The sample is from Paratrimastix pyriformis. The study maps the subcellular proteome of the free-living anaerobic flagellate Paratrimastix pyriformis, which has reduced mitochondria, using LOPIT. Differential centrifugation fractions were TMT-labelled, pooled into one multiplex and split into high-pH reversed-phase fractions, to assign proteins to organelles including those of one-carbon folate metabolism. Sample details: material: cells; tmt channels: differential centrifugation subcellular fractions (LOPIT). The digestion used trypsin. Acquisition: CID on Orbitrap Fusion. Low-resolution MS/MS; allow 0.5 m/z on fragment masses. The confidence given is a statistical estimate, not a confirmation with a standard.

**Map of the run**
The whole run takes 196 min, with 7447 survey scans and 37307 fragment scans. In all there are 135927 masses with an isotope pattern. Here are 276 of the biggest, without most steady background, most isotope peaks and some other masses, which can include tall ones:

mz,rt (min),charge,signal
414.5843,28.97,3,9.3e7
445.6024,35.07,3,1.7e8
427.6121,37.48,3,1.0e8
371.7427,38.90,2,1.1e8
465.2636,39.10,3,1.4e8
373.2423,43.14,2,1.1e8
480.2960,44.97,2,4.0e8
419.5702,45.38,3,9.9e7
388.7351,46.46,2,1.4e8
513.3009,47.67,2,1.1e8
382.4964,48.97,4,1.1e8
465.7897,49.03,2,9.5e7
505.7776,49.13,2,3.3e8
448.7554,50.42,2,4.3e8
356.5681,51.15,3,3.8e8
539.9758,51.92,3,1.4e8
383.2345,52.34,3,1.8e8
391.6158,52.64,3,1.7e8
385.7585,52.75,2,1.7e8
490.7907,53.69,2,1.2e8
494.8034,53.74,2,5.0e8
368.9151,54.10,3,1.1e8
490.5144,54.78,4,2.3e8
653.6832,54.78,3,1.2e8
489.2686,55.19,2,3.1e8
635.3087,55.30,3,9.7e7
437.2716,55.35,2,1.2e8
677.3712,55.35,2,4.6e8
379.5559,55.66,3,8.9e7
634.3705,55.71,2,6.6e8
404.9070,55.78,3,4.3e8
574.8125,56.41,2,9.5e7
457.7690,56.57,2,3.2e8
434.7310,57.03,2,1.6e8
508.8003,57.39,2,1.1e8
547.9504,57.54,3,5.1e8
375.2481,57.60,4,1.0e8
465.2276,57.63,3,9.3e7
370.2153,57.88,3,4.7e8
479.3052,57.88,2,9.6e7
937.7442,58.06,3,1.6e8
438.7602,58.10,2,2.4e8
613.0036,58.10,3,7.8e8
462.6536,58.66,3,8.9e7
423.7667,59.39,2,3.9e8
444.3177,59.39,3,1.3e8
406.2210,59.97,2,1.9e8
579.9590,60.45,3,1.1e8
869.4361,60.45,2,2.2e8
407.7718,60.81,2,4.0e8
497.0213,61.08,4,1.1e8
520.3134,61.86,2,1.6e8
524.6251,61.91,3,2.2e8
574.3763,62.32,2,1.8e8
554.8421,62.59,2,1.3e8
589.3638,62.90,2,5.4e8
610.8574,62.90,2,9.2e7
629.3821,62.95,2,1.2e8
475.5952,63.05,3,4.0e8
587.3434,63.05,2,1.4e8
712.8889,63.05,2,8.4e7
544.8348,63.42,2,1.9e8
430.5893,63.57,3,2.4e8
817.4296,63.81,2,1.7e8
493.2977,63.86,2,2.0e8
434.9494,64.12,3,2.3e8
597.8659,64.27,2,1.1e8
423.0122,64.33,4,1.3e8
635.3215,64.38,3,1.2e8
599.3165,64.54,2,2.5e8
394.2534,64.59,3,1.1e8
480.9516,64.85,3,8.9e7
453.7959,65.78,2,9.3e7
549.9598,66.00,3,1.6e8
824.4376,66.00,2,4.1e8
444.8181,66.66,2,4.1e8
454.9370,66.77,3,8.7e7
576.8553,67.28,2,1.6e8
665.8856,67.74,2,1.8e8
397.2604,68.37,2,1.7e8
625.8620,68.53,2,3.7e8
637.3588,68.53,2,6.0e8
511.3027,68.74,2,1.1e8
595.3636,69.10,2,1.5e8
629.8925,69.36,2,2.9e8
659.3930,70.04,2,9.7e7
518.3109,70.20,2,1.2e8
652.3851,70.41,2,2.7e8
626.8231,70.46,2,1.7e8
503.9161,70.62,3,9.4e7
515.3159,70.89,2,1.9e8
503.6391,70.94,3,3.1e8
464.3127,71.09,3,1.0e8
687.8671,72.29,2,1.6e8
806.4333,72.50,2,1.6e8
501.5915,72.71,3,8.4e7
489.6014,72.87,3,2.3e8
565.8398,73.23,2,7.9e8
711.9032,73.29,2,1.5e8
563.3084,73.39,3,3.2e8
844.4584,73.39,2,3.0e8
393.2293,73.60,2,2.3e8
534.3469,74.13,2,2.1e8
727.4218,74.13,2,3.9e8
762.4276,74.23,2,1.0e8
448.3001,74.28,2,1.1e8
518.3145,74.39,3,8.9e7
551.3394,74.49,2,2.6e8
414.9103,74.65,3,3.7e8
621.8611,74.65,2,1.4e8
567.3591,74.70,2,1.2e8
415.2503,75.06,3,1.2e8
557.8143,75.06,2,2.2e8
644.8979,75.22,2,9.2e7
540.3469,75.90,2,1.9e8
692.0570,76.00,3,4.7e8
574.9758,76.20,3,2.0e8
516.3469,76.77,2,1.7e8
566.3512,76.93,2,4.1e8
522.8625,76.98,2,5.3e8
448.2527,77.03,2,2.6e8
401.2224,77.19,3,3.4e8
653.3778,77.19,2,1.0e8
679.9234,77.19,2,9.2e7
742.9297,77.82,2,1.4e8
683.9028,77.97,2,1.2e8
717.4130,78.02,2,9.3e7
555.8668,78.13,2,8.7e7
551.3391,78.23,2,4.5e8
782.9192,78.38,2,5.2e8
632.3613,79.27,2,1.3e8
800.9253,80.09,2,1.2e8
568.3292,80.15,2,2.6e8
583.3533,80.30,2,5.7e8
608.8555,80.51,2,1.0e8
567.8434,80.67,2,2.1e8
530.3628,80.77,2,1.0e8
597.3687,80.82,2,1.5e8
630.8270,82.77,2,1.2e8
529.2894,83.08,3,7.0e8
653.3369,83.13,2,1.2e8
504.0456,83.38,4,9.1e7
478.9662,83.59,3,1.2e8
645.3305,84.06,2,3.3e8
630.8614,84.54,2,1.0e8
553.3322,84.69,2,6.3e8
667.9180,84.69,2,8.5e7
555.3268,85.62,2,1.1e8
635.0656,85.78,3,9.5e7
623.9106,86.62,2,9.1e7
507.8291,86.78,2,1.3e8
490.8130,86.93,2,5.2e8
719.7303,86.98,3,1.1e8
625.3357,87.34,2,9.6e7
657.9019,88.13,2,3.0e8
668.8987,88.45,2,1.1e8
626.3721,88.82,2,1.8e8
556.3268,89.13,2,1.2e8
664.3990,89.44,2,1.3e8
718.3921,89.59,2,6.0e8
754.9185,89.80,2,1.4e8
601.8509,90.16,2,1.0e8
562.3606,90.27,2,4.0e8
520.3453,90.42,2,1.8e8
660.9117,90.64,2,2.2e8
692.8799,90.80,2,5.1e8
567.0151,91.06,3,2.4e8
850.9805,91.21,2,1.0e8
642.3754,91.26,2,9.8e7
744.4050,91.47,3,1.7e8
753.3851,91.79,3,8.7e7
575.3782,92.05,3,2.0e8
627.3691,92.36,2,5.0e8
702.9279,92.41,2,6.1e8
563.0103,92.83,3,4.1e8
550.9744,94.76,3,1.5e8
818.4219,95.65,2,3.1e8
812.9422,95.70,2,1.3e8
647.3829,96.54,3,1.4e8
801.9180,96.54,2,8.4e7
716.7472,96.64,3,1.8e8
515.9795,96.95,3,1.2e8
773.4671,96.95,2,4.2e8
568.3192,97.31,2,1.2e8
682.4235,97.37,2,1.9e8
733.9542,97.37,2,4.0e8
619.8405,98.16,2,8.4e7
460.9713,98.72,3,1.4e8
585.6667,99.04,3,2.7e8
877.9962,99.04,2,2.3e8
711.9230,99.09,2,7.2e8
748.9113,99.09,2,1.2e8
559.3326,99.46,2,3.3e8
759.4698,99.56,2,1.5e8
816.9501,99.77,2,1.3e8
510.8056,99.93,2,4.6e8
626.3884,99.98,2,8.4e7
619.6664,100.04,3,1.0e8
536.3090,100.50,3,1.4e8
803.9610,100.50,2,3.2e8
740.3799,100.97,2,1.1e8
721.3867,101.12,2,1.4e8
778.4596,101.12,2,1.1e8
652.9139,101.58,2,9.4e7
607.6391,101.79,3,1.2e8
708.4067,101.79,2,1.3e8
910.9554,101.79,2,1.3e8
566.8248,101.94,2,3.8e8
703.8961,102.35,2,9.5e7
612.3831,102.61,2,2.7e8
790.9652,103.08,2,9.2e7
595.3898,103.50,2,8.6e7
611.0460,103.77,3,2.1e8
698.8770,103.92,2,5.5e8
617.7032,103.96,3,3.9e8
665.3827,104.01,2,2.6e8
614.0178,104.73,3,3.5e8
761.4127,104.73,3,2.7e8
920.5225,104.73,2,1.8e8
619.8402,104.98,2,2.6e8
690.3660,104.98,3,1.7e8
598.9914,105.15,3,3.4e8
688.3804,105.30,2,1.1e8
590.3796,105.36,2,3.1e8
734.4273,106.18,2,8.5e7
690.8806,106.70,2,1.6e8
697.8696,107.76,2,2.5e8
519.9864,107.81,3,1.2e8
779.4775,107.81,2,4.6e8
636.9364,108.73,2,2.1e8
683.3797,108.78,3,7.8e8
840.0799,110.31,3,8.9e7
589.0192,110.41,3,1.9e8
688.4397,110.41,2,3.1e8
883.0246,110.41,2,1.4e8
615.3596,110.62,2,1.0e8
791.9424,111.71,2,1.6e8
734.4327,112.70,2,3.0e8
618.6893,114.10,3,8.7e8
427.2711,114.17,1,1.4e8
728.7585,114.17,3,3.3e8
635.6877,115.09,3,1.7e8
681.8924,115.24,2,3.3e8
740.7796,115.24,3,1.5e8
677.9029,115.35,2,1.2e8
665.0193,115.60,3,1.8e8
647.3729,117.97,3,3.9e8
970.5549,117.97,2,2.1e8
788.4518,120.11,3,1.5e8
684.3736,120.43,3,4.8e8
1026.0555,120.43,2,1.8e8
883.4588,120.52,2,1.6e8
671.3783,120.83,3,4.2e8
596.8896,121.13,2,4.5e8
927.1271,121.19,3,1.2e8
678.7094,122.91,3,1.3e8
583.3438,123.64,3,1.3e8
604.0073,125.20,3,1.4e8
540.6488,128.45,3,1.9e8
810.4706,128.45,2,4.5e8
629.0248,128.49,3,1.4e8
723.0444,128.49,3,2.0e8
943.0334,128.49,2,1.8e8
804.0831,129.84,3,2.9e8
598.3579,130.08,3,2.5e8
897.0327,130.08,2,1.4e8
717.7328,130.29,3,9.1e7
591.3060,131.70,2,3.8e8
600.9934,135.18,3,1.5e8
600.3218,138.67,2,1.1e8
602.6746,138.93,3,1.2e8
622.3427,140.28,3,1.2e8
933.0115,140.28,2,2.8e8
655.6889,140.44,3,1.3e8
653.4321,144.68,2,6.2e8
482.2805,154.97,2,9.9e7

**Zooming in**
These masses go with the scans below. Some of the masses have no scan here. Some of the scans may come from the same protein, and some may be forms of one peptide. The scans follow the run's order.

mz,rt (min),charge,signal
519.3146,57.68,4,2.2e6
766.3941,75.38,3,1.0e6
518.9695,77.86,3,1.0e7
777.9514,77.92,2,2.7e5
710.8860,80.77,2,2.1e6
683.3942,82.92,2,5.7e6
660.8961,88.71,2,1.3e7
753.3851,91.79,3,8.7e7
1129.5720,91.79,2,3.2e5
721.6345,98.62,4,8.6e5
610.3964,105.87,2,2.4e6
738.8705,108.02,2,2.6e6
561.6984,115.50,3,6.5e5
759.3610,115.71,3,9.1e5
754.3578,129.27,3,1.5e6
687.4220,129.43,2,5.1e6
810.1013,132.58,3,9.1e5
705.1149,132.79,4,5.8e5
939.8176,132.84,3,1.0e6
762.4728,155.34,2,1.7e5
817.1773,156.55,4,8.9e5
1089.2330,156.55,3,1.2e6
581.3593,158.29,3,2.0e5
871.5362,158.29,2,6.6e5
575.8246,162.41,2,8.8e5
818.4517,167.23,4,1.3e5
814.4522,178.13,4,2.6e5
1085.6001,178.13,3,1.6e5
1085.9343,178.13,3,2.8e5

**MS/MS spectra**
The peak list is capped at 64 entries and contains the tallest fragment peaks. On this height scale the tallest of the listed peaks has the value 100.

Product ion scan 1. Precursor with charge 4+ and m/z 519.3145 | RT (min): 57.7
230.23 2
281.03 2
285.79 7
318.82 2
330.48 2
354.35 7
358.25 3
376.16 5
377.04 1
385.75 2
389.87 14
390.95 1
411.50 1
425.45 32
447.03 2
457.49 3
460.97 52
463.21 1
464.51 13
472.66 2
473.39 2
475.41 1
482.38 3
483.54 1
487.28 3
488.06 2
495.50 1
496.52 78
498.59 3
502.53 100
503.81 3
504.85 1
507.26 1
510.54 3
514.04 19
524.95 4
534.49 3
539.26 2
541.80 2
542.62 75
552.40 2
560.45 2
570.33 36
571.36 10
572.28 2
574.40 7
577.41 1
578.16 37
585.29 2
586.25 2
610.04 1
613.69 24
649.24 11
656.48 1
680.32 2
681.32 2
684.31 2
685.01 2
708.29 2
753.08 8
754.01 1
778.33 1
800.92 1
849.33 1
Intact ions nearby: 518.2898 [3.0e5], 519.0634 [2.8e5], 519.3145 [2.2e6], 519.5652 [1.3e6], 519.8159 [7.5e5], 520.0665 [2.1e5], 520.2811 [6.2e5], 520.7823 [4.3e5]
Hits:
  [TMT6plex]-HDGPAAAAAGVK[TMT6plex]PPK[TMT6plex]: 99%
Fragment annotation: 285.79 -> y3^2 | 354.35 -> b5^2 | 358.25 -> y1-H2O | 376.16 -> y1 | 377.04 -> y1 M+1 | 389.87 -> b6^2 | 425.45 -> b7^2 | 460.97 -> b8^2 | 464.51 -> y4^2 | 482.38 -> b2 | 496.52 -> b9^2 | 502.53 -> b12^3 | 514.04 -> y5^2 | 524.95 -> b10^2 | 539.26 -> b3 | 542.62 -> y6^2 | 570.33 -> y3 | 571.36 -> y3 M+1 | 574.40 -> b11^2 | 578.16 -> y7^2 | 613.69 -> y8^2 | 649.24 -> y9^2 | 753.08 -> b12^2

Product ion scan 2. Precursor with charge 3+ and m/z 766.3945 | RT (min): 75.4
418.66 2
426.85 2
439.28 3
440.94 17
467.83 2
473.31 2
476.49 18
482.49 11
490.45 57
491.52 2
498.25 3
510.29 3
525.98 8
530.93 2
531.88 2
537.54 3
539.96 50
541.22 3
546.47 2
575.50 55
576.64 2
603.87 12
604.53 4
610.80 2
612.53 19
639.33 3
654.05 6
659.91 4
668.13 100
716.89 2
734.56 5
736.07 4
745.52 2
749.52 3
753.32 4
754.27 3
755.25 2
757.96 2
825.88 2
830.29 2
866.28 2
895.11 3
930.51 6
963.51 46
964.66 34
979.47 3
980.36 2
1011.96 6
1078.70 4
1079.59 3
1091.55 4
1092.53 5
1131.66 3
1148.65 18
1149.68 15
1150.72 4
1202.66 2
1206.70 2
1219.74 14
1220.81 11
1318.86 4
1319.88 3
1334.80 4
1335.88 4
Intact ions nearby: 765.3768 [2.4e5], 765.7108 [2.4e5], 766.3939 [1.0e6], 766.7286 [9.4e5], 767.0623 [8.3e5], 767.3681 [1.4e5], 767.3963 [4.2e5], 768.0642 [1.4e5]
Hits: none found

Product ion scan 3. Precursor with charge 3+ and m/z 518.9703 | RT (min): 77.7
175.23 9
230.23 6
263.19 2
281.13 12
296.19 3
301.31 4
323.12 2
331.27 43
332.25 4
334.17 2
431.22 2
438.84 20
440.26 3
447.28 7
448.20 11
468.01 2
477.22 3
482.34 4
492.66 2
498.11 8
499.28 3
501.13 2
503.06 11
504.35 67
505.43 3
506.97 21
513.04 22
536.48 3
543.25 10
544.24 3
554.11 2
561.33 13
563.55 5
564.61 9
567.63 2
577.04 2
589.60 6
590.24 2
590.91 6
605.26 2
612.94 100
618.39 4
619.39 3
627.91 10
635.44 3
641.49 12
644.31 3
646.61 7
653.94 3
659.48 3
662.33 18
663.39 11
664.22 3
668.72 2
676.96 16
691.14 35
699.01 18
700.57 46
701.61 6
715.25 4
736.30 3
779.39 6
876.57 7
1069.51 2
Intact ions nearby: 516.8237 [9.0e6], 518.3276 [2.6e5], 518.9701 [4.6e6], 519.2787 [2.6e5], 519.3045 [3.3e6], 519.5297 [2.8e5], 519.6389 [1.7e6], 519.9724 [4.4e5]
Hits:
  [TMT6plex]-AFITPPRPDGVR: 99%
Fragment annotation: 175.23 -> y1 | 281.13 -> b3^2 | 301.31 -> b1 | 331.27 -> y3 | 447.28 -> y8^2 | 448.20 -> b2 | 506.97 -> b7^2 | 513.04 -> prec-H2O^3 | 543.25 -> y5 | 544.24 -> y5 M+1 | 561.33 -> b3 | 612.94 -> b9^2 | 627.91 -> y11^2 | 641.49 -> b10^2 | 644.31 -> b4-H2O | 662.33 -> b4 | 691.14 -> b11^2 | 779.39 -> y7-NH3

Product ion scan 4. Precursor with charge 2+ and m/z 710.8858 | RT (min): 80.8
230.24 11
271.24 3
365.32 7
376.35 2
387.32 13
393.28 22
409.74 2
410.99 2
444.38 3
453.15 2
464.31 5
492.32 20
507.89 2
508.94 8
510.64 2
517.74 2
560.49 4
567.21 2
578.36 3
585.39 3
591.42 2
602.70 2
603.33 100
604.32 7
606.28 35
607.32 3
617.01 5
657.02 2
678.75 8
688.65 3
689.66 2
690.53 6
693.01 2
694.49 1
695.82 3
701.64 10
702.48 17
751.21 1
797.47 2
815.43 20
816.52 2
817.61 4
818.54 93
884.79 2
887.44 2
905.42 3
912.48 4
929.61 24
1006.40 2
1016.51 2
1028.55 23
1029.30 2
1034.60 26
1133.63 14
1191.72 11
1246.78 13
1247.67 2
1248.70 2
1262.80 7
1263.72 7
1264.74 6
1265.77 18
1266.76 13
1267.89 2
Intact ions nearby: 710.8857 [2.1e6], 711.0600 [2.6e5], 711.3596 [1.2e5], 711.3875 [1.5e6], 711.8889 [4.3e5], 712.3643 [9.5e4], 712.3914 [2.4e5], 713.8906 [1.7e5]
Hits:
  [TMT6plex]-YVNPDSEVLR: 99%
Fragment annotation: 271.24 -> y2-NH3 | 365.32 -> a1 | 387.32 -> y3 | 393.28 -> b1 | 464.31 -> a2 | 492.32 -> b2 | 578.36 -> a3 | 585.39 -> y5-H2O | 603.33 -> y5 | 604.32 -> y5 M+1 | 606.28 -> b3 | 607.32 -> b3 M+1 | 797.47 -> y7-H2O | 815.43 -> y7 | 816.52 -> y7 M+1 | 818.54 -> b5 | 887.44 -> b6-H2O | 905.42 -> b6 | 912.48 -> y8-NH3 | 929.61 -> y8 | 1016.51 -> b7-H2O | 1028.55 -> y9 | 1034.60 -> b7 | 1133.63 -> b8 | 1246.78 -> b9 | 1247.67 -> b9 M+1

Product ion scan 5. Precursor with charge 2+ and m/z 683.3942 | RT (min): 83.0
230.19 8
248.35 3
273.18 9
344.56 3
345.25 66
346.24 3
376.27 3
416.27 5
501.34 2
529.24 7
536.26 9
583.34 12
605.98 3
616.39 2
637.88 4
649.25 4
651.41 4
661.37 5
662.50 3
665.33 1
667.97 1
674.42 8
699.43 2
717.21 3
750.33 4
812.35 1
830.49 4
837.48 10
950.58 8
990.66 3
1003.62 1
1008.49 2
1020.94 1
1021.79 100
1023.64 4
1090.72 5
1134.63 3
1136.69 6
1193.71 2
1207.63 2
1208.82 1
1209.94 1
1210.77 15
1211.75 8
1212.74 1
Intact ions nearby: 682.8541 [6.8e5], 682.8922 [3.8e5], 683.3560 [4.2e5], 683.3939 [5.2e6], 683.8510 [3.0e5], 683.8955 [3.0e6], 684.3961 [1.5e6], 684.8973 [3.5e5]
Hits:
  [TMT6plex]-N[Deamidated]AISTIC[Carbamidomethyl]K[TMT6plex]: 99%
Fragment annotation: 345.25 -> b1 | 376.27 -> y1 | 416.27 -> b2 | 501.34 -> a3 | 529.24 -> b3 | 536.26 -> y2 | 616.39 -> b4 | 649.25 -> y3 | 674.42 -> prec-H2O^2 | 699.43 -> b5-H2O | 750.33 -> y4 | 830.49 -> b6 | 837.48 -> y5 | 950.58 -> y6 | 990.66 -> b7 | 1003.62 -> y7-H2O | 1021.79 -> y7

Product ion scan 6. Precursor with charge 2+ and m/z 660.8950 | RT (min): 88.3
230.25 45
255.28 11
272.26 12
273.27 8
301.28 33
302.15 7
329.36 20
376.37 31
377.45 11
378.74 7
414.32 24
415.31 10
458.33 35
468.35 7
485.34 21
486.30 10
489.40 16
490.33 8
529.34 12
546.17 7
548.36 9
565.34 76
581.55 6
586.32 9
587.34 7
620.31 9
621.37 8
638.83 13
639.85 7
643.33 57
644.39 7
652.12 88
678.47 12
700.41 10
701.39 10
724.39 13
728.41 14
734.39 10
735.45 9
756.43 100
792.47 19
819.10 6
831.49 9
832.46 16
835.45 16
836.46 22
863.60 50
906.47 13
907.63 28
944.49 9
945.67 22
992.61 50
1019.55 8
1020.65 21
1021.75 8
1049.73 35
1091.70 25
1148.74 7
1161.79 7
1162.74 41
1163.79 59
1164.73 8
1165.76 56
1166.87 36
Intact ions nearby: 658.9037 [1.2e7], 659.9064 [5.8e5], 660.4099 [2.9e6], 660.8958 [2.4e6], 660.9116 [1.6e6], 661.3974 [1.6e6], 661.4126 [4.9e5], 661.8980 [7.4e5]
Hits:
  [TMT6plex]-VEANLPPVPR: 99%
Fragment annotation: 255.28 -> y2-NH3 | 272.26 -> y2 | 301.28 -> a1 | 329.36 -> b1 | 458.33 -> b2 | 468.35 -> y4 | 529.34 -> b3 | 548.36 -> y5-NH3 | 565.34 -> y5 | 643.33 -> b4 | 644.39 -> b4 M+1 | 652.12 -> prec-H2O^2 | 678.47 -> y6 | 756.43 -> b5 | 792.47 -> y7 | 835.45 -> b6-H2O | 836.46 -> b6-NH3 | 863.60 -> y8 | 992.61 -> y9 | 1049.73 -> b8

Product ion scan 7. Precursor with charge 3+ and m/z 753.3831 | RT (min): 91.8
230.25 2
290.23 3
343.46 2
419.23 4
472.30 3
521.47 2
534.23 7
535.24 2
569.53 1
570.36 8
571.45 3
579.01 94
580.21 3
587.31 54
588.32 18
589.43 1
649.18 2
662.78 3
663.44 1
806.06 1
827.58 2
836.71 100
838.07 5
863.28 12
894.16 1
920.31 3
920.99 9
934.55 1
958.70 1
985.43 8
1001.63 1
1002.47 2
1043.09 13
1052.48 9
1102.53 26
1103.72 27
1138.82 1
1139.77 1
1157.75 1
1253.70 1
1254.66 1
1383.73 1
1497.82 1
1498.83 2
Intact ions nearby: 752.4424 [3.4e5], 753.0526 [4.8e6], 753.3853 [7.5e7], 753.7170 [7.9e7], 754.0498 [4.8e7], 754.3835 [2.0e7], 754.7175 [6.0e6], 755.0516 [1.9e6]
Hits:
  [TMT6plex]-IEDPK[TMT6plex]DPAWVDDEDR: 99%
Fragment annotation: 290.23 -> y2 | 419.23 -> y3 | 472.30 -> b2 | 521.47 -> b5^2 | 534.23 -> y4 | 535.24 -> y4 M+1 | 579.01 -> b6^2 | 587.31 -> b3 | 588.32 -> b3 M+1 | 662.78 -> b8^2 | 836.71 -> y12^2 | 863.28 -> b11^2 | 920.31 -> b12^2 | 985.43 -> b13^2 | 1102.53 -> y9 | 1253.70 -> b7

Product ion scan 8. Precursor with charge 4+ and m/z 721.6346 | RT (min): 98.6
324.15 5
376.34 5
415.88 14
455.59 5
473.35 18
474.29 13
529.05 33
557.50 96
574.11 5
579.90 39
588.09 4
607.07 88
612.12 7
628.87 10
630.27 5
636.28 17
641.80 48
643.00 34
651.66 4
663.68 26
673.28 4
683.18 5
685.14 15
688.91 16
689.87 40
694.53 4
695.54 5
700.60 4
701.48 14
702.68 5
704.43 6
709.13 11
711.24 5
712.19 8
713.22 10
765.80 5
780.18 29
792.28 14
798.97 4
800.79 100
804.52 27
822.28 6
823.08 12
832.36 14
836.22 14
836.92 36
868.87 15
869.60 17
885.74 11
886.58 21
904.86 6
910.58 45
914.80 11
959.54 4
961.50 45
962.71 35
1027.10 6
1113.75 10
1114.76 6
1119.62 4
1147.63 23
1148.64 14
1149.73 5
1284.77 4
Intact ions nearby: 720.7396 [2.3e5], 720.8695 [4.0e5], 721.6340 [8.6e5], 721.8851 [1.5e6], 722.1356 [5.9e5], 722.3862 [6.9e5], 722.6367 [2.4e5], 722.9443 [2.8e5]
Hits:
  [TMT6plex]-EDNLMEWHC[Carbamidomethyl]NLVGPEK[TMT6plex]PK[TMT6plex]: 99%
Fragment annotation: 376.34 -> y1 | 415.88 -> y3^2 | 473.35 -> y2 | 529.05 -> y5^2 | 557.50 -> y6^2 | 579.90 -> y11^3 | 607.07 -> y7^2 | 641.80 -> y12^3 | 663.68 -> y8^2 | 685.14 -> y13^3 | 701.48 -> b4 | 780.18 -> b10^2 | 800.79 -> y10^2 | 832.36 -> b5 | 868.87 -> y11^2 | 914.80 -> b13^2 | 959.54 -> y4 | 961.50 -> b6 | 1113.75 -> y6 | 1114.76 -> y6 M+1 | 1119.62 -> a7 | 1147.63 -> b7 | 1284.77 -> b8

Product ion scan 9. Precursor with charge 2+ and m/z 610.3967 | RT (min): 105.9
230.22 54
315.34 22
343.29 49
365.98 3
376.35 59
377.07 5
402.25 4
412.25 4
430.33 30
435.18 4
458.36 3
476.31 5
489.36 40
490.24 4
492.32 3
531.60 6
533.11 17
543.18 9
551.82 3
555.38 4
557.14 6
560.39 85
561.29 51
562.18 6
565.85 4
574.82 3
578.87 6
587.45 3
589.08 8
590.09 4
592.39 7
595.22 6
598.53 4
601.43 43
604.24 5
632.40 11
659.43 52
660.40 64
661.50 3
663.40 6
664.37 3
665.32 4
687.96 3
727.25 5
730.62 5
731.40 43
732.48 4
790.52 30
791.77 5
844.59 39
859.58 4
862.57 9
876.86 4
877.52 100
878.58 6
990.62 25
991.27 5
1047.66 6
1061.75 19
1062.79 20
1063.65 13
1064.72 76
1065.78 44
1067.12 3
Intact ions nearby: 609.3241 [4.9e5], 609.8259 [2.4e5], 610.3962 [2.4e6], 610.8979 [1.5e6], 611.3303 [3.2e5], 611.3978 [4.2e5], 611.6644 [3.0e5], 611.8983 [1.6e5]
Hits:
  [TMT6plex]-LSMVALK[TMT6plex]: 99%
Fragment annotation: 315.34 -> a1 | 343.29 -> b1 | 376.35 -> y1 | 402.25 -> a2 | 412.25 -> b2-H2O | 430.33 -> b2 | 489.36 -> y2 | 490.24 -> y2 M+1 | 543.18 -> b3-H2O | 560.39 -> y3 | 601.43 -> prec-H2O^2 | 632.40 -> a4 | 659.43 -> y4 | 660.40 -> b4 | 661.50 -> b4 M+1 | 731.40 -> b5 | 732.48 -> b5 M+1 | 790.52 -> y5 | 844.59 -> b6 | 859.58 -> y6-H2O | 877.52 -> y6 | 878.58 -> y6 M+1

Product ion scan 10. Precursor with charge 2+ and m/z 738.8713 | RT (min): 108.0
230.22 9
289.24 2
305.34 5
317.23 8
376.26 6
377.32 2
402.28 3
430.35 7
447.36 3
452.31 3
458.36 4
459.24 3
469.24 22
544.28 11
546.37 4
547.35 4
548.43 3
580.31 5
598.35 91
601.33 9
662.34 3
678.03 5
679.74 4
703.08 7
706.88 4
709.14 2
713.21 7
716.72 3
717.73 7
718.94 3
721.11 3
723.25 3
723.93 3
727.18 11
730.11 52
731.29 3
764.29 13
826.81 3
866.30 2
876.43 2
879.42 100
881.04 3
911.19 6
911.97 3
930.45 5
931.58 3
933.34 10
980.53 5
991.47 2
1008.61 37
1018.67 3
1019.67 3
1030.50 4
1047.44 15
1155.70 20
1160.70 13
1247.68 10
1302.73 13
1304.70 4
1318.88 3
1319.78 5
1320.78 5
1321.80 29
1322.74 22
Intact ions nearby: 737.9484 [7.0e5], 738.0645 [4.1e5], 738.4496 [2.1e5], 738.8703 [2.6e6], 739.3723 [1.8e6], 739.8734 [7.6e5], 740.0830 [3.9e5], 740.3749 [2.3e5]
Hits:
  [TMT6plex]-SINGYDEFFR: 99%
Fragment annotation: 289.24 -> a1 | 317.23 -> b1 | 402.28 -> a2 | 430.35 -> b2 | 452.31 -> y3-NH3 | 469.24 -> y3 | 544.28 -> b3 | 580.31 -> y4-H2O | 598.35 -> y4 | 601.33 -> b4 | 713.21 -> y5 | 730.11 -> prec-H2O^2 | 764.29 -> b5 | 876.43 -> y6 | 879.42 -> b6 | 933.34 -> y7 | 980.53 -> a7 | 991.47 -> b7-NH3 | 1008.61 -> b7 | 1030.50 -> y8-NH3 | 1047.44 -> y8 | 1155.70 -> b8 | 1160.70 -> y9 | 1302.73 -> b9

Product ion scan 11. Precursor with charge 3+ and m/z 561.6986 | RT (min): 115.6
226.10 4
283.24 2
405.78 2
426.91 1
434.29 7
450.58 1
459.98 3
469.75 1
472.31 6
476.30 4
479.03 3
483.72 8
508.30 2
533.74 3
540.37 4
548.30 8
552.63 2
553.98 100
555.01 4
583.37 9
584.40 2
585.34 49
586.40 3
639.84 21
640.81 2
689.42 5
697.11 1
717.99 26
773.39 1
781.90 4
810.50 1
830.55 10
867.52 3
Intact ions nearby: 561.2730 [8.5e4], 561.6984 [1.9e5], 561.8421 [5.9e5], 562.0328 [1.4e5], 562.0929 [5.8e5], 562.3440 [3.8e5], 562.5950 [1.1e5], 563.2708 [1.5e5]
Hits: not identified

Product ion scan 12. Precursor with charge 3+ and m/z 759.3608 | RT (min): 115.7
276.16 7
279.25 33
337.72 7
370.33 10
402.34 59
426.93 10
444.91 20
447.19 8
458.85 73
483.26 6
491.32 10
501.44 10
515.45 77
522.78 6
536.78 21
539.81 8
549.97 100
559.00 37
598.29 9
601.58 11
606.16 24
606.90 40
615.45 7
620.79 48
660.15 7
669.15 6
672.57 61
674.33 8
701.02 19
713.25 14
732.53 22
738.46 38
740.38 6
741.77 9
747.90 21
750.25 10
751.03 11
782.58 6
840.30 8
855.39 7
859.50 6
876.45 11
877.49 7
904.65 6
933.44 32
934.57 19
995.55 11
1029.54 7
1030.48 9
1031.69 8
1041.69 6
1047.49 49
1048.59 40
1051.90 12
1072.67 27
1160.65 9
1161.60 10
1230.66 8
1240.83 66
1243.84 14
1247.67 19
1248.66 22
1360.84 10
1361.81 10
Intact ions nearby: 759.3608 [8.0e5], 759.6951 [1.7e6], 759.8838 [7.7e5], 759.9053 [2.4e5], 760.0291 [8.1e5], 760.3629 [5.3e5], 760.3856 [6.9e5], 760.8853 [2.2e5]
Relative to scan 10, the neutral mass is about 799.33 Da heavier. Recurring here: that scan's y4, y5, y6, y7, y8 and y9.
Hits:
  [TMT6plex]-M[Oxidation]C[Carbamidomethyl]HEILSINGYDEFFR: 99%
Fragment annotation: 337.72 -> b3^2 | 402.34 -> b4^2 | 458.85 -> b5^2 | 515.45 -> b6^2 | 559.00 -> b7^2 | 598.29 -> y4 | 672.57 -> b9^2 | 674.33 -> b3 | 701.02 -> b10^2 | 713.25 -> y5 | 782.58 -> b11^2 | 840.30 -> b12^2 | 859.50 -> y6-NH3 | 876.45 -> y6 | 877.49 -> y6 M+1 | 904.65 -> b13^2 | 933.44 -> y7 | 934.57 -> y7 M+1 | 1029.54 -> b6 | 1030.48 -> y8-NH3 | 1047.49 -> y8 | 1048.59 -> y8 M+1 | 1051.90 -> b15^2 | 1160.65 -> y9 | 1247.67 -> y10 | 1360.84 -> y11 | 1361.81 -> y11 M+1

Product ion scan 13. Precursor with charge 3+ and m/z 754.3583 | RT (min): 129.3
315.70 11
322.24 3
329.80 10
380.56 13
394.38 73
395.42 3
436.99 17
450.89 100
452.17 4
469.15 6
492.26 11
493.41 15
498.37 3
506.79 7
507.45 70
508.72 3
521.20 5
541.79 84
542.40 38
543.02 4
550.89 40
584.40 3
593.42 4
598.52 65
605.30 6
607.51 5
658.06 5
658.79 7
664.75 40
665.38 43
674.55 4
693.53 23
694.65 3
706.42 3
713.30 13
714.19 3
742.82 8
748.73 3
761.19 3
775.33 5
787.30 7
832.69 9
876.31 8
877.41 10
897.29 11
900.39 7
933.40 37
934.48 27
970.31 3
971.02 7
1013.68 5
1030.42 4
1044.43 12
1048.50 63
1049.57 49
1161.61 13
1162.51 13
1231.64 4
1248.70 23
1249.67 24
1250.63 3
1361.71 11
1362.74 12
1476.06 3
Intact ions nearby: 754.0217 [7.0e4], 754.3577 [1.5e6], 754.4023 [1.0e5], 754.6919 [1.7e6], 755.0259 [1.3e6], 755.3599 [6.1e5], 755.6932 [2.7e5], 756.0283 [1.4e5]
Against scan 12, the neutral mass is about 15.01 Da lighter. Recurring here: scan 12's y4, y5, y6 and y7. Shifted by that mass, divided by the ion's charge: that scan's b3^2 to 329.80, b4^2 to 394.38, b5^2 to 450.89, b9^2 to 664.75, b10^2 to 693.53.
Hits:
  [TMT6plex]-MC[Carbamidomethyl]HEILSIN[Deamidated]GYDEFFR: 99%
Fragment annotation: 322.24 -> y2 | 329.80 -> b3^2 | 394.38 -> b4^2 | 450.89 -> b5^2 | 469.15 -> y3 | 493.41 -> a2 | 507.45 -> b6^2 | 521.20 -> b2 | 550.89 -> b7^2 | 598.52 -> y4 | 607.51 -> b8^2 | 664.75 -> b9^2 | 693.53 -> b10^2 | 713.30 -> y5 | 714.19 -> y5 M+1 | 787.30 -> b4 | 832.69 -> b12^2 | 876.31 -> y6 | 897.29 -> b13^2 | 900.39 -> b5 | 933.40 -> y7 | 934.48 -> y7 M+1 | 1013.68 -> b6 | 1044.43 -> b15^2 | 1048.50 -> y8 | 1049.57 -> y8 M+1 | 1161.61 -> y9 | 1231.64 -> y10-NH3 | 1248.70 -> y10 | 1361.71 -> y11 | 1362.74 -> y11 M+1

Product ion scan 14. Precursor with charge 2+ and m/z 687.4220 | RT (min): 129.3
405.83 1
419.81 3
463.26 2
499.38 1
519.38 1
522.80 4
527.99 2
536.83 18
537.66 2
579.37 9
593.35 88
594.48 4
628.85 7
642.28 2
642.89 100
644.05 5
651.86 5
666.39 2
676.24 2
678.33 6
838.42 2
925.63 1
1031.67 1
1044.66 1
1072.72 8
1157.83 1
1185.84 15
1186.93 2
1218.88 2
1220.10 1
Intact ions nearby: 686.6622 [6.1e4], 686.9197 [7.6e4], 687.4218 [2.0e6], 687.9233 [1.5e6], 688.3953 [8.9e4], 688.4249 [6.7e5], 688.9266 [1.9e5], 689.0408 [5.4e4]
Hits:
  [TMT6plex]-IRPLESFLVA: 99%
Fragment annotation: 419.81 -> b5^2 | 499.38 -> b2 | 536.83 -> b7^2 | 579.37 -> b3-NH3 | 593.35 -> b8^2 | 642.89 -> b9^2 | 925.63 -> b6 | 1072.72 -> b7 | 1185.84 -> b8 | 1186.93 -> b8 M+1

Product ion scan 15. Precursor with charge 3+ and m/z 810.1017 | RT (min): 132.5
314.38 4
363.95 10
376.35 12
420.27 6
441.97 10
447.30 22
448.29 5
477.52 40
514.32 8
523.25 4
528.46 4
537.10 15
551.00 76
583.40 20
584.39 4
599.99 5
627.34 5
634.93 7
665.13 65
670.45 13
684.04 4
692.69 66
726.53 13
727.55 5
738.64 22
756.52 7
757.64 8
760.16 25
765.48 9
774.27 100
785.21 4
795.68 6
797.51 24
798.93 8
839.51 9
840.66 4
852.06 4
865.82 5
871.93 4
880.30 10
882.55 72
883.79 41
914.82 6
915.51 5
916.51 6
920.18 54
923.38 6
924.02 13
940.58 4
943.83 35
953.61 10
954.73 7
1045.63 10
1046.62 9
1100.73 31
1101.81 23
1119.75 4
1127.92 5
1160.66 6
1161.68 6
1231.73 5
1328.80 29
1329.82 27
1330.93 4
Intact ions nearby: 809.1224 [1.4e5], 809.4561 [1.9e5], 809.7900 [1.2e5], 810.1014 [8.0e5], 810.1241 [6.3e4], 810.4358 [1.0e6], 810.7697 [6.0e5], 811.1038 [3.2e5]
Hits:
  [TMT6plex]-FHIVLNFPADYPDSPPTLR: 99%
Fragment annotation: 314.38 -> b3^2 | 363.95 -> b4^2 | 420.27 -> b5^2 | 441.97 -> y8^2 | 477.52 -> b6^2 | 514.32 -> b2 | 523.25 -> y9^2 | 551.00 -> b7^2 | 583.40 -> y5 | 584.39 -> y5 M+1 | 627.34 -> b3 | 634.93 -> b9^2 | 665.13 -> y12^2 | 670.45 -> y6 | 692.69 -> b10^2 | 726.53 -> b4 | 727.55 -> b4 M+1 | 738.64 -> y13^2 | 774.27 -> b11^2 | 795.68 -> y14^2 | 839.51 -> b5 | 840.66 -> b5 M+1 | 852.06 -> y15^2 | 880.30 -> b13^2 | 882.55 -> y8 | 953.61 -> b6 | 954.73 -> b6 M+1 | 1045.63 -> y9 | 1100.73 -> b7 | 1101.81 -> b7 M+1 | 1160.66 -> y10 | 1231.73 -> y11 | 1328.80 -> y12 | 1329.82 -> y12 M+1

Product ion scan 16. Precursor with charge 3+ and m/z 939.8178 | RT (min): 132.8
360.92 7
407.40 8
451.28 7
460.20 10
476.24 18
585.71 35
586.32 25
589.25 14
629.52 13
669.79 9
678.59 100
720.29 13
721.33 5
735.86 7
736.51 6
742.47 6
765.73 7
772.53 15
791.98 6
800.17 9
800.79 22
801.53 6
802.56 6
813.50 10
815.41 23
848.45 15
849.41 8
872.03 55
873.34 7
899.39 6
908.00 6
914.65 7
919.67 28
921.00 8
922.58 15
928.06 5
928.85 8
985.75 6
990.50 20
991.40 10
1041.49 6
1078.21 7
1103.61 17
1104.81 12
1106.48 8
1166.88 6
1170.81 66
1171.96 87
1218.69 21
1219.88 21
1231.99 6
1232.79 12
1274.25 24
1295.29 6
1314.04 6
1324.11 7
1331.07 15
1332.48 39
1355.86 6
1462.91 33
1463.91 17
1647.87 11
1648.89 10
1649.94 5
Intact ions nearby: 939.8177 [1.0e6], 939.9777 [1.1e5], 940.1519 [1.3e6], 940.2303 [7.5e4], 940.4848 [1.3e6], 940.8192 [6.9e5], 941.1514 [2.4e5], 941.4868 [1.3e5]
Hits:
  [TMT6plex]-MDLMQAALDEDGQPMEAIK[TMT6plex]PR: 99%
Fragment annotation: 407.40 -> y5^2 | 476.24 -> b2 | 585.71 -> y8^2 | 589.25 -> b3 | 629.52 -> y3 | 678.59 -> y10^2 | 720.29 -> b4 | 721.33 -> b4 M+1 | 735.86 -> y11^2 | 742.47 -> y4 | 800.79 -> y12^2 | 813.50 -> y5 | 815.41 -> b13-H2O^2 | 848.45 -> b5 | 849.41 -> b5 M+1 | 914.65 -> y14^2 | 919.67 -> b6 | 985.75 -> y16^2 | 990.50 -> b7 | 991.40 -> b7 M+1 | 1103.61 -> b8 | 1104.81 -> b8 M+1 | 1170.81 -> y8 | 1171.96 -> y19^2 | 1218.69 -> b9 | 1355.86 -> y10 | 1462.91 -> b11 | 1463.91 -> b11 M+1 | 1647.87 -> b13 | 1648.89 -> b13 M+1

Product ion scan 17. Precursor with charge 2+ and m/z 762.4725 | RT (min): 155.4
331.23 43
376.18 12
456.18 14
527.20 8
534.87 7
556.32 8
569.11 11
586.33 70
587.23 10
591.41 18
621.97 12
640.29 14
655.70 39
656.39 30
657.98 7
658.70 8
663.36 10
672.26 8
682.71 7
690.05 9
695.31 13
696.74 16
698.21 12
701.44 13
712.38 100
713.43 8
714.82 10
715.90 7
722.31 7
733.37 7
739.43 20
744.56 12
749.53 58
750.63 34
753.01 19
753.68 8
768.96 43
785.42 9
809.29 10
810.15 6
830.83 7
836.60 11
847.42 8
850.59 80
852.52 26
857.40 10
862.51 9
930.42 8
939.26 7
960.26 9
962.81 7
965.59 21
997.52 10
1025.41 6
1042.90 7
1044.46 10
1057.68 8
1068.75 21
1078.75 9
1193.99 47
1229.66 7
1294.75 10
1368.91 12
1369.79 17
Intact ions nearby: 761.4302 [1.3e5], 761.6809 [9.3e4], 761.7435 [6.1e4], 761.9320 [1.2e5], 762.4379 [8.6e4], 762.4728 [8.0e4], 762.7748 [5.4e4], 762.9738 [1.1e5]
Hits:
  [TMT6plex]-PEALVIILDVGR: 95%
Fragment annotation: 331.23 -> y3 | 456.18 -> b2 | 527.20 -> b3 | 534.87 -> y10^2 | 640.29 -> b4 | 672.26 -> y6 | 739.43 -> b5 | 753.68 -> prec-H2O^2 | 785.42 -> y7 | 852.52 -> b6 | 965.59 -> b7 | 997.52 -> y9 | 1068.75 -> y10 | 1078.75 -> b8 | 1193.99 -> b9

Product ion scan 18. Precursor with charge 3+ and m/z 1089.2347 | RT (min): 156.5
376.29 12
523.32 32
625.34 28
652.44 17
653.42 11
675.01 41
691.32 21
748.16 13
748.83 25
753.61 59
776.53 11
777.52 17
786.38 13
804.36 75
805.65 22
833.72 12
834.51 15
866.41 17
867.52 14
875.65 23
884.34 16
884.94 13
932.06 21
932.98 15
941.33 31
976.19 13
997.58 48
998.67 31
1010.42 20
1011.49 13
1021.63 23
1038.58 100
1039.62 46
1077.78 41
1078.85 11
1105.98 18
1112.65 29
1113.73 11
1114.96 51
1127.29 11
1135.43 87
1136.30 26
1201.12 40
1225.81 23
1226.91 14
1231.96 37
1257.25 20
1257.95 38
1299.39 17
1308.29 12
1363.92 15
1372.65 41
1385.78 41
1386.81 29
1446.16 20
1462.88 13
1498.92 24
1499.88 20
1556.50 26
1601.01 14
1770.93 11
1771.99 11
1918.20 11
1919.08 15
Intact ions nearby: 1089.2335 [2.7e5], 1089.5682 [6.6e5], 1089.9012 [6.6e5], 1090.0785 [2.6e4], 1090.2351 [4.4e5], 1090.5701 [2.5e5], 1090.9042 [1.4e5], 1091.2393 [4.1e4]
Hits:
  [TMT6plex]-LC[Carbamidomethyl]TSLPHPNVFGNTLC[Carbamidomethyl]LDMLTEFK[TMT6plex]: 99%
Fragment annotation: 376.29 -> y1 | 523.32 -> y2 | 625.34 -> b9^2 | 652.44 -> y3 | 675.01 -> b10^2 | 691.32 -> b4 | 748.83 -> b11^2 | 753.61 -> y4 | 786.38 -> b5-H2O | 804.36 -> b5 | 866.41 -> y5 | 875.65 -> b14-H2O^2 | 884.94 -> b14^2 | 932.06 -> b15-H2O^2 | 941.33 -> b15^2 | 997.58 -> y6 | 998.67 -> y6 M+1 | 1038.58 -> b7 | 1039.62 -> b7 M+1 | 1077.78 -> b17^2 | 1112.65 -> y7 | 1113.73 -> y7 M+1 | 1114.96 -> y17^2 | 1135.43 -> b18^2 | 1225.81 -> y8 | 1226.91 -> y8 M+1 | 1231.96 -> y19^2 | 1257.25 -> b20^2 | 1372.65 -> b22^2 | 1385.78 -> y9 | 1386.81 -> y9 M+1 | 1446.16 -> b23^2 | 1498.92 -> y10 | 1499.88 -> y10 M+1 | 1770.93 -> y13 | 1771.99 -> y13 M+1 | 1918.20 -> y14 | 1919.08 -> y14 M+1

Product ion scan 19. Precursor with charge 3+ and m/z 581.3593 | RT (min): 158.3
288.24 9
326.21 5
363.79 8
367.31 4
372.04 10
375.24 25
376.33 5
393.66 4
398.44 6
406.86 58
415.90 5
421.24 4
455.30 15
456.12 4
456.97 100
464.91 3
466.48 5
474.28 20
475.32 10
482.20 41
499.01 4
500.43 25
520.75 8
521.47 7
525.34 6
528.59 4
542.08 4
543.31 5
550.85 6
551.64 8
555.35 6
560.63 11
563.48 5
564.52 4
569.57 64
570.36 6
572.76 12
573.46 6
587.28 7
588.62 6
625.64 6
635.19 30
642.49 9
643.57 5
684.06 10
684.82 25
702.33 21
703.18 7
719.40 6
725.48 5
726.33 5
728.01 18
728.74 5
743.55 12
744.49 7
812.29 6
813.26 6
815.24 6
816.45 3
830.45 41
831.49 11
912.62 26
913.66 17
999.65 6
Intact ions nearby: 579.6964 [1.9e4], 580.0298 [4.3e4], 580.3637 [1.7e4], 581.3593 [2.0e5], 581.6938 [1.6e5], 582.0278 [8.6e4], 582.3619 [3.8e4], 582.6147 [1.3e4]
Hits:
  [TMT6plex]-ILSVTSPLDLVSLR: 99%
Fragment annotation: 288.24 -> y2 | 375.24 -> y3 | 376.33 -> y3 M+1 | 455.30 -> b7-H2O^2 | 456.97 -> y8^2 | 474.28 -> y4 | 500.43 -> y9^2 | 520.75 -> b8^2 | 525.34 -> b3-H2O | 543.31 -> b3 | 550.85 -> y10^2 | 569.57 -> b9-H2O^2 | 635.19 -> b10^2 | 642.49 -> b4 | 684.82 -> b11^2 | 702.33 -> y6 | 703.18 -> y6 M+1 | 725.48 -> b5-H2O | 728.01 -> b12^2 | 743.55 -> b5 | 744.49 -> b5 M+1 | 830.45 -> b6 | 831.49 -> b6 M+1 | 912.62 -> y8 | 913.66 -> y8 M+1 | 999.65 -> y9

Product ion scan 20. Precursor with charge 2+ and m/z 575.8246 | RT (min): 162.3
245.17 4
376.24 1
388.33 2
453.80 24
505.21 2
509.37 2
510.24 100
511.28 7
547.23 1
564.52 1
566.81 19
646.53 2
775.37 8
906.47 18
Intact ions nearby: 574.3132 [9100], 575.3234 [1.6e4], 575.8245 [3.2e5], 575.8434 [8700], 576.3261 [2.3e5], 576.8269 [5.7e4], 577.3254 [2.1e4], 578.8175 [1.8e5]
Hits:
  [TMT6plex]-SMVVEMLL: 99%
Fragment annotation: 245.17 -> y2 | 376.24 -> y3 | 566.81 -> prec-H2O^2 | 775.37 -> b5 | 906.47 -> b6

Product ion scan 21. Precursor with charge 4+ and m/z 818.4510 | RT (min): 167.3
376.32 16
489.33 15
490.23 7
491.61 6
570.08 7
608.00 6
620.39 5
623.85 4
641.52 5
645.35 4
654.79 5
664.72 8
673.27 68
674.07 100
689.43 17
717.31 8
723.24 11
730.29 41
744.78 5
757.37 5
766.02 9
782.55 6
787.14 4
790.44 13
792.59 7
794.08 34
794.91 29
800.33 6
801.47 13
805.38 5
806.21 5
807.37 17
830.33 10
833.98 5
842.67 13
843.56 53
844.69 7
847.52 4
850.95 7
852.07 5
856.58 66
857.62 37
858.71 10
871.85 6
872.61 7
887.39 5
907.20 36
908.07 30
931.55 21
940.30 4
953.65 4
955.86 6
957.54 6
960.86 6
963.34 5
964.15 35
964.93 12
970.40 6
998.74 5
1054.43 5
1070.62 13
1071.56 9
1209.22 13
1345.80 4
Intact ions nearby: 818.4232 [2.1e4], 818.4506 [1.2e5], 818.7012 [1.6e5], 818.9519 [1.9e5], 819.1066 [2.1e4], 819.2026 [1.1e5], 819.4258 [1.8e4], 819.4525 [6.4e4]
Hits:
  [TMT6plex]-FIGPLVPM[Oxidation]LDENLGALPPAVEESM[Oxidation]LK[TMT6plex]: 99%
Fragment annotation: 376.32 -> y1 | 489.33 -> y2 | 673.27 -> y10^2 | 723.24 -> y4 | 730.29 -> y11^2 | 757.37 -> b5 | 794.08 -> y13^2 | 833.98 -> b13-H2O^2 | 856.58 -> b6 | 857.62 -> b6 M+1 | 907.20 -> b15^2 | 953.65 -> b7 | 1345.80 -> y10

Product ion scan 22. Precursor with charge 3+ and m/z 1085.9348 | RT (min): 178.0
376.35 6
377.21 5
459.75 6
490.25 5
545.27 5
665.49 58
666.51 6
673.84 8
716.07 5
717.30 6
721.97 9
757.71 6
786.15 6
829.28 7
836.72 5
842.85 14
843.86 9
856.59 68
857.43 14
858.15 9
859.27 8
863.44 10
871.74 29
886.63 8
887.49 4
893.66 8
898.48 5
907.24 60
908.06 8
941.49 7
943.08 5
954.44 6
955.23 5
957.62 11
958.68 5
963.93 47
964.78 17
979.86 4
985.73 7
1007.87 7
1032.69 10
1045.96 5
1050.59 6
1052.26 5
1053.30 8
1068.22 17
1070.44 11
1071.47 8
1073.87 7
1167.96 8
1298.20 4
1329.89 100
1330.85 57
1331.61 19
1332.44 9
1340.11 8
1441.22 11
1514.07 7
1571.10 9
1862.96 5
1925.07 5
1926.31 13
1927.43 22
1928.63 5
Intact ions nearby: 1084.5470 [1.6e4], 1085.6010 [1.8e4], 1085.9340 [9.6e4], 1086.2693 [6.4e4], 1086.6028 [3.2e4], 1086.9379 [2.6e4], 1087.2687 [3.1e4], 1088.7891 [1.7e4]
Hits:
  [TMT6plex]-FIGPLVPM[Oxidation]LDENLGALPPAVEESMLK[TMT6plex] selected as M+1: 85%
  [TMT6plex]-FIGPLVPM[Oxidation]LDEN[Deamidated]LGALPPAVEESMLK[TMT6plex]: 5%
Fragment annotation (best match): 376.35 -> y1 | 721.97 -> y11^2 | 757.71 -> b5 | 786.15 -> y13^2 | 836.72 -> y5 | 842.85 -> y14^2 | 856.59 -> b6 | 857.43 -> b6 M+1 | 871.74 -> b14^2 | 907.24 -> b15^2 | 963.93 -> b16^2 | 1329.89 -> y10 | 1330.85 -> y10 M+1 | 1514.07 -> y12 | 1571.10 -> y13 | 1926.31 -> b16 | 1927.43 -> y16 | 1928.63 -> y16 M+1

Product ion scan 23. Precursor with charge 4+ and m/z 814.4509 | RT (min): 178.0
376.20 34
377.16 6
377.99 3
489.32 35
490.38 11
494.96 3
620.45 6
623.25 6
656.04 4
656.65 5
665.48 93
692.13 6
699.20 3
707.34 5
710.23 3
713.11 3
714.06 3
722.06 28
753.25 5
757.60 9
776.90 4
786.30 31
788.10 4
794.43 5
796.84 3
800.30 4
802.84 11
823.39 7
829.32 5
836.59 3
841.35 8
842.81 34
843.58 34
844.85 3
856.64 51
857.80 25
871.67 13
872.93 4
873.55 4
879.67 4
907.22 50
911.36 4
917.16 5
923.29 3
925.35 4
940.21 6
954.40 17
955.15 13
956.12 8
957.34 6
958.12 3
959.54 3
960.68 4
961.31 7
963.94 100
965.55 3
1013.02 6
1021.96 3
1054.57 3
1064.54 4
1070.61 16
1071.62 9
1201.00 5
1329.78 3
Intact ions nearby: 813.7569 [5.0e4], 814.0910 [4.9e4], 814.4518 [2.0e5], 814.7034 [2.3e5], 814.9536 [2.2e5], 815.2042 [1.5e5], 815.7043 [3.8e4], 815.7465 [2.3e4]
Relative to scan 21, the neutral mass is about 16.00 Da lighter. The peaks in common include that scan's b6, b15^2, y1 and y2. Shifted by that mass, divided by the ion's charge: scan 21's y4 to 707.34, y10 to 1329.78, y10^2 to 665.48, y11^2 to 722.06, y13^2 to 786.30.
Hits:
  [TMT6plex]-FIGPLVPM[Oxidation]LDENLGALPPAVEESMLK[TMT6plex]: 99%
Fragment annotation: 376.20 -> y1 | 489.32 -> y2 | 620.45 -> y3 | 665.48 -> y10^2 | 707.34 -> y4 | 722.06 -> y11^2 | 757.60 -> b5 or y12^2 | 786.30 -> y13^2 | 836.59 -> y5 | 842.81 -> y14^2 or b13^2 | 856.64 -> b6 | 857.80 -> b6 M+1 | 871.67 -> b14^2 | 907.22 -> b15^2 | 963.94 -> y16^2 or b16^2 | 965.55 -> y6 | 1064.54 -> y7 | 1329.78 -> y10

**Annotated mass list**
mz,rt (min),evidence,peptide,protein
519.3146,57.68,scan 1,[TMT6plex]-HDGPAAAAAGVK[TMT6plex]PPK[TMT6plex],X-ray repair cross-complementing protein 5 (A0ABQ8UHH6)
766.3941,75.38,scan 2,unknown,-
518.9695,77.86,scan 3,[TMT6plex]-AFITPPRPDGVR,Ubiquitinconjugating enzyme subfamily protein (A0ABQ8UK41)
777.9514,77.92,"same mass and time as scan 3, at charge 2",[TMT6plex]-AFITPPRPDGVR,Ubiquitinconjugating enzyme subfamily protein (A0ABQ8UK41)
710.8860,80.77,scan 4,[TMT6plex]-YVNPDSEVLR,X-ray repair cross-complementing protein 5 (A0ABQ8UHH6)
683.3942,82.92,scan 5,[TMT6plex]-N[Deamidated]AISTIC[Carbamidomethyl]K[TMT6plex],Ubiquitinconjugating enzyme subfamily protein (A0ABQ8UK41)
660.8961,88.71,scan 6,[TMT6plex]-VEANLPPVPR,Ubiquitinconjugating enzyme subfamily protein (A0ABQ8UK41)
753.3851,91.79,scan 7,[TMT6plex]-IEDPK[TMT6plex]DPAWVDDEDR,Ubiquitinconjugating enzyme subfamily protein (A0ABQ8UK41)
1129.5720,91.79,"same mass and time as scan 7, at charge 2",[TMT6plex]-IEDPK[TMT6plex]DPAWVDDEDR,Ubiquitinconjugating enzyme subfamily protein (A0ABQ8UK41)
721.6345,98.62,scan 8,[TMT6plex]-EDNLMEWHC[Carbamidomethyl]NLVGPEK[TMT6plex]PK[TMT6plex],Ubiquitinconjugating enzyme subfamily protein (A0ABQ8UK41)
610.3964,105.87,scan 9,[TMT6plex]-LSMVALK[TMT6plex],X-ray repair cross-complementing protein 5 (A0ABQ8UHH6)
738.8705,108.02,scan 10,[TMT6plex]-SINGYDEFFR,Ubiquitinconjugating enzyme subfamily protein (A0ABQ8UK41)
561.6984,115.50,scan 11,unknown,-
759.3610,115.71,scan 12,[TMT6plex]-M[Oxidation]C[Carbamidomethyl]HEILSINGYDEFFR,Ubiquitinconjugating enzyme subfamily protein (A0ABQ8UK41)
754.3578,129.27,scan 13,[TMT6plex]-MC[Carbamidomethyl]HEILSIN[Deamidated]GYDEFFR,Ubiquitinconjugating enzyme subfamily protein (A0ABQ8UK41)
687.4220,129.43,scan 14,[TMT6plex]-IRPLESFLVA,Ubiquitinconjugating enzyme subfamily protein (A0ABQ8UK41)
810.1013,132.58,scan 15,[TMT6plex]-FHIVLNFPADYPDSPPTLR,Ubiquitinconjugating enzyme subfamily protein (A0ABQ8UK41)
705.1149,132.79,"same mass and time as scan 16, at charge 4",[TMT6plex]-MDLMQAALDEDGQPMEAIK[TMT6plex]PR,X-ray repair cross-complementing protein 5 (A0ABQ8UHH6)
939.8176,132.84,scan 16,[TMT6plex]-MDLMQAALDEDGQPMEAIK[TMT6plex]PR,X-ray repair cross-complementing protein 5 (A0ABQ8UHH6)
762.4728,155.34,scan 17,[TMT6plex]-PEALVIILDVGR,X-ray repair cross-complementing protein 5 (A0ABQ8UHH6)
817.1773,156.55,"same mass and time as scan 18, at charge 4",[TMT6plex]-LC[Carbamidomethyl]TSLPHPNVFGNTLC[Carbamidomethyl]LDMLTEFK[TMT6plex],Ubiquitinconjugating enzyme subfamily protein (A0ABQ8UK41)
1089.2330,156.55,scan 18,[TMT6plex]-LC[Carbamidomethyl]TSLPHPNVFGNTLC[Carbamidomethyl]LDMLTEFK[TMT6plex],Ubiquitinconjugating enzyme subfamily protein (A0ABQ8UK41)
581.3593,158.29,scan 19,[TMT6plex]-ILSVTSPLDLVSLR,Ubiquitinconjugating enzyme subfamily protein (A0ABQ8UK41)
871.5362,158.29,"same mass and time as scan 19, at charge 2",[TMT6plex]-ILSVTSPLDLVSLR,Ubiquitinconjugating enzyme subfamily protein (A0ABQ8UK41)
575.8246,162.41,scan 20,[TMT6plex]-SMVVEMLL,Ubiquitinconjugating enzyme subfamily protein (A0ABQ8UK41)
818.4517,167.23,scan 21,[TMT6plex]-FIGPLVPM[Oxidation]LDENLGALPPAVEESM[Oxidation]LK[TMT6plex],Ubiquitinconjugating enzyme subfamily protein (A0ABQ8UK41)
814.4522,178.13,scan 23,[TMT6plex]-FIGPLVPM[Oxidation]LDENLGALPPAVEESMLK[TMT6plex],Ubiquitinconjugating enzyme subfamily protein (A0ABQ8UK41)
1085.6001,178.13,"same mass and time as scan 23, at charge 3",[TMT6plex]-FIGPLVPM[Oxidation]LDENLGALPPAVEESMLK[TMT6plex],Ubiquitinconjugating enzyme subfamily protein (A0ABQ8UK41)
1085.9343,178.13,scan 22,[TMT6plex]-FIGPLVPM[Oxidation]LDENLGALPPAVEESMLK[TMT6plex] selected as M+1,Ubiquitinconjugating enzyme subfamily protein (A0ABQ8UK41)

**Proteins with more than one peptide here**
- Scans 1, 4, 9, 16 and 17: 5 peptides of X-ray repair cross-complementing protein 5 (PAPYR_6894, A0ABQ8UHH6). These scans cover residues 2-13, 180-194, 381-387, 601-621 and 656-665 of its 1000 residues.
- Scans 3, 5, 6, 7, 8, 10, 12, 13, 14, 15, 18, 19, 20, 21, 22 and 23: 13 peptides of Ubiquitinconjugating enzyme subfamily protein (PAPYR_6789, A0ABQ8UK41). These scans cover residues 6-17, 45-62, 77-119, 188-197, 234-247, 285-292, 313-320, 419-433, 458-499 and 548-557 of its 1479 residues.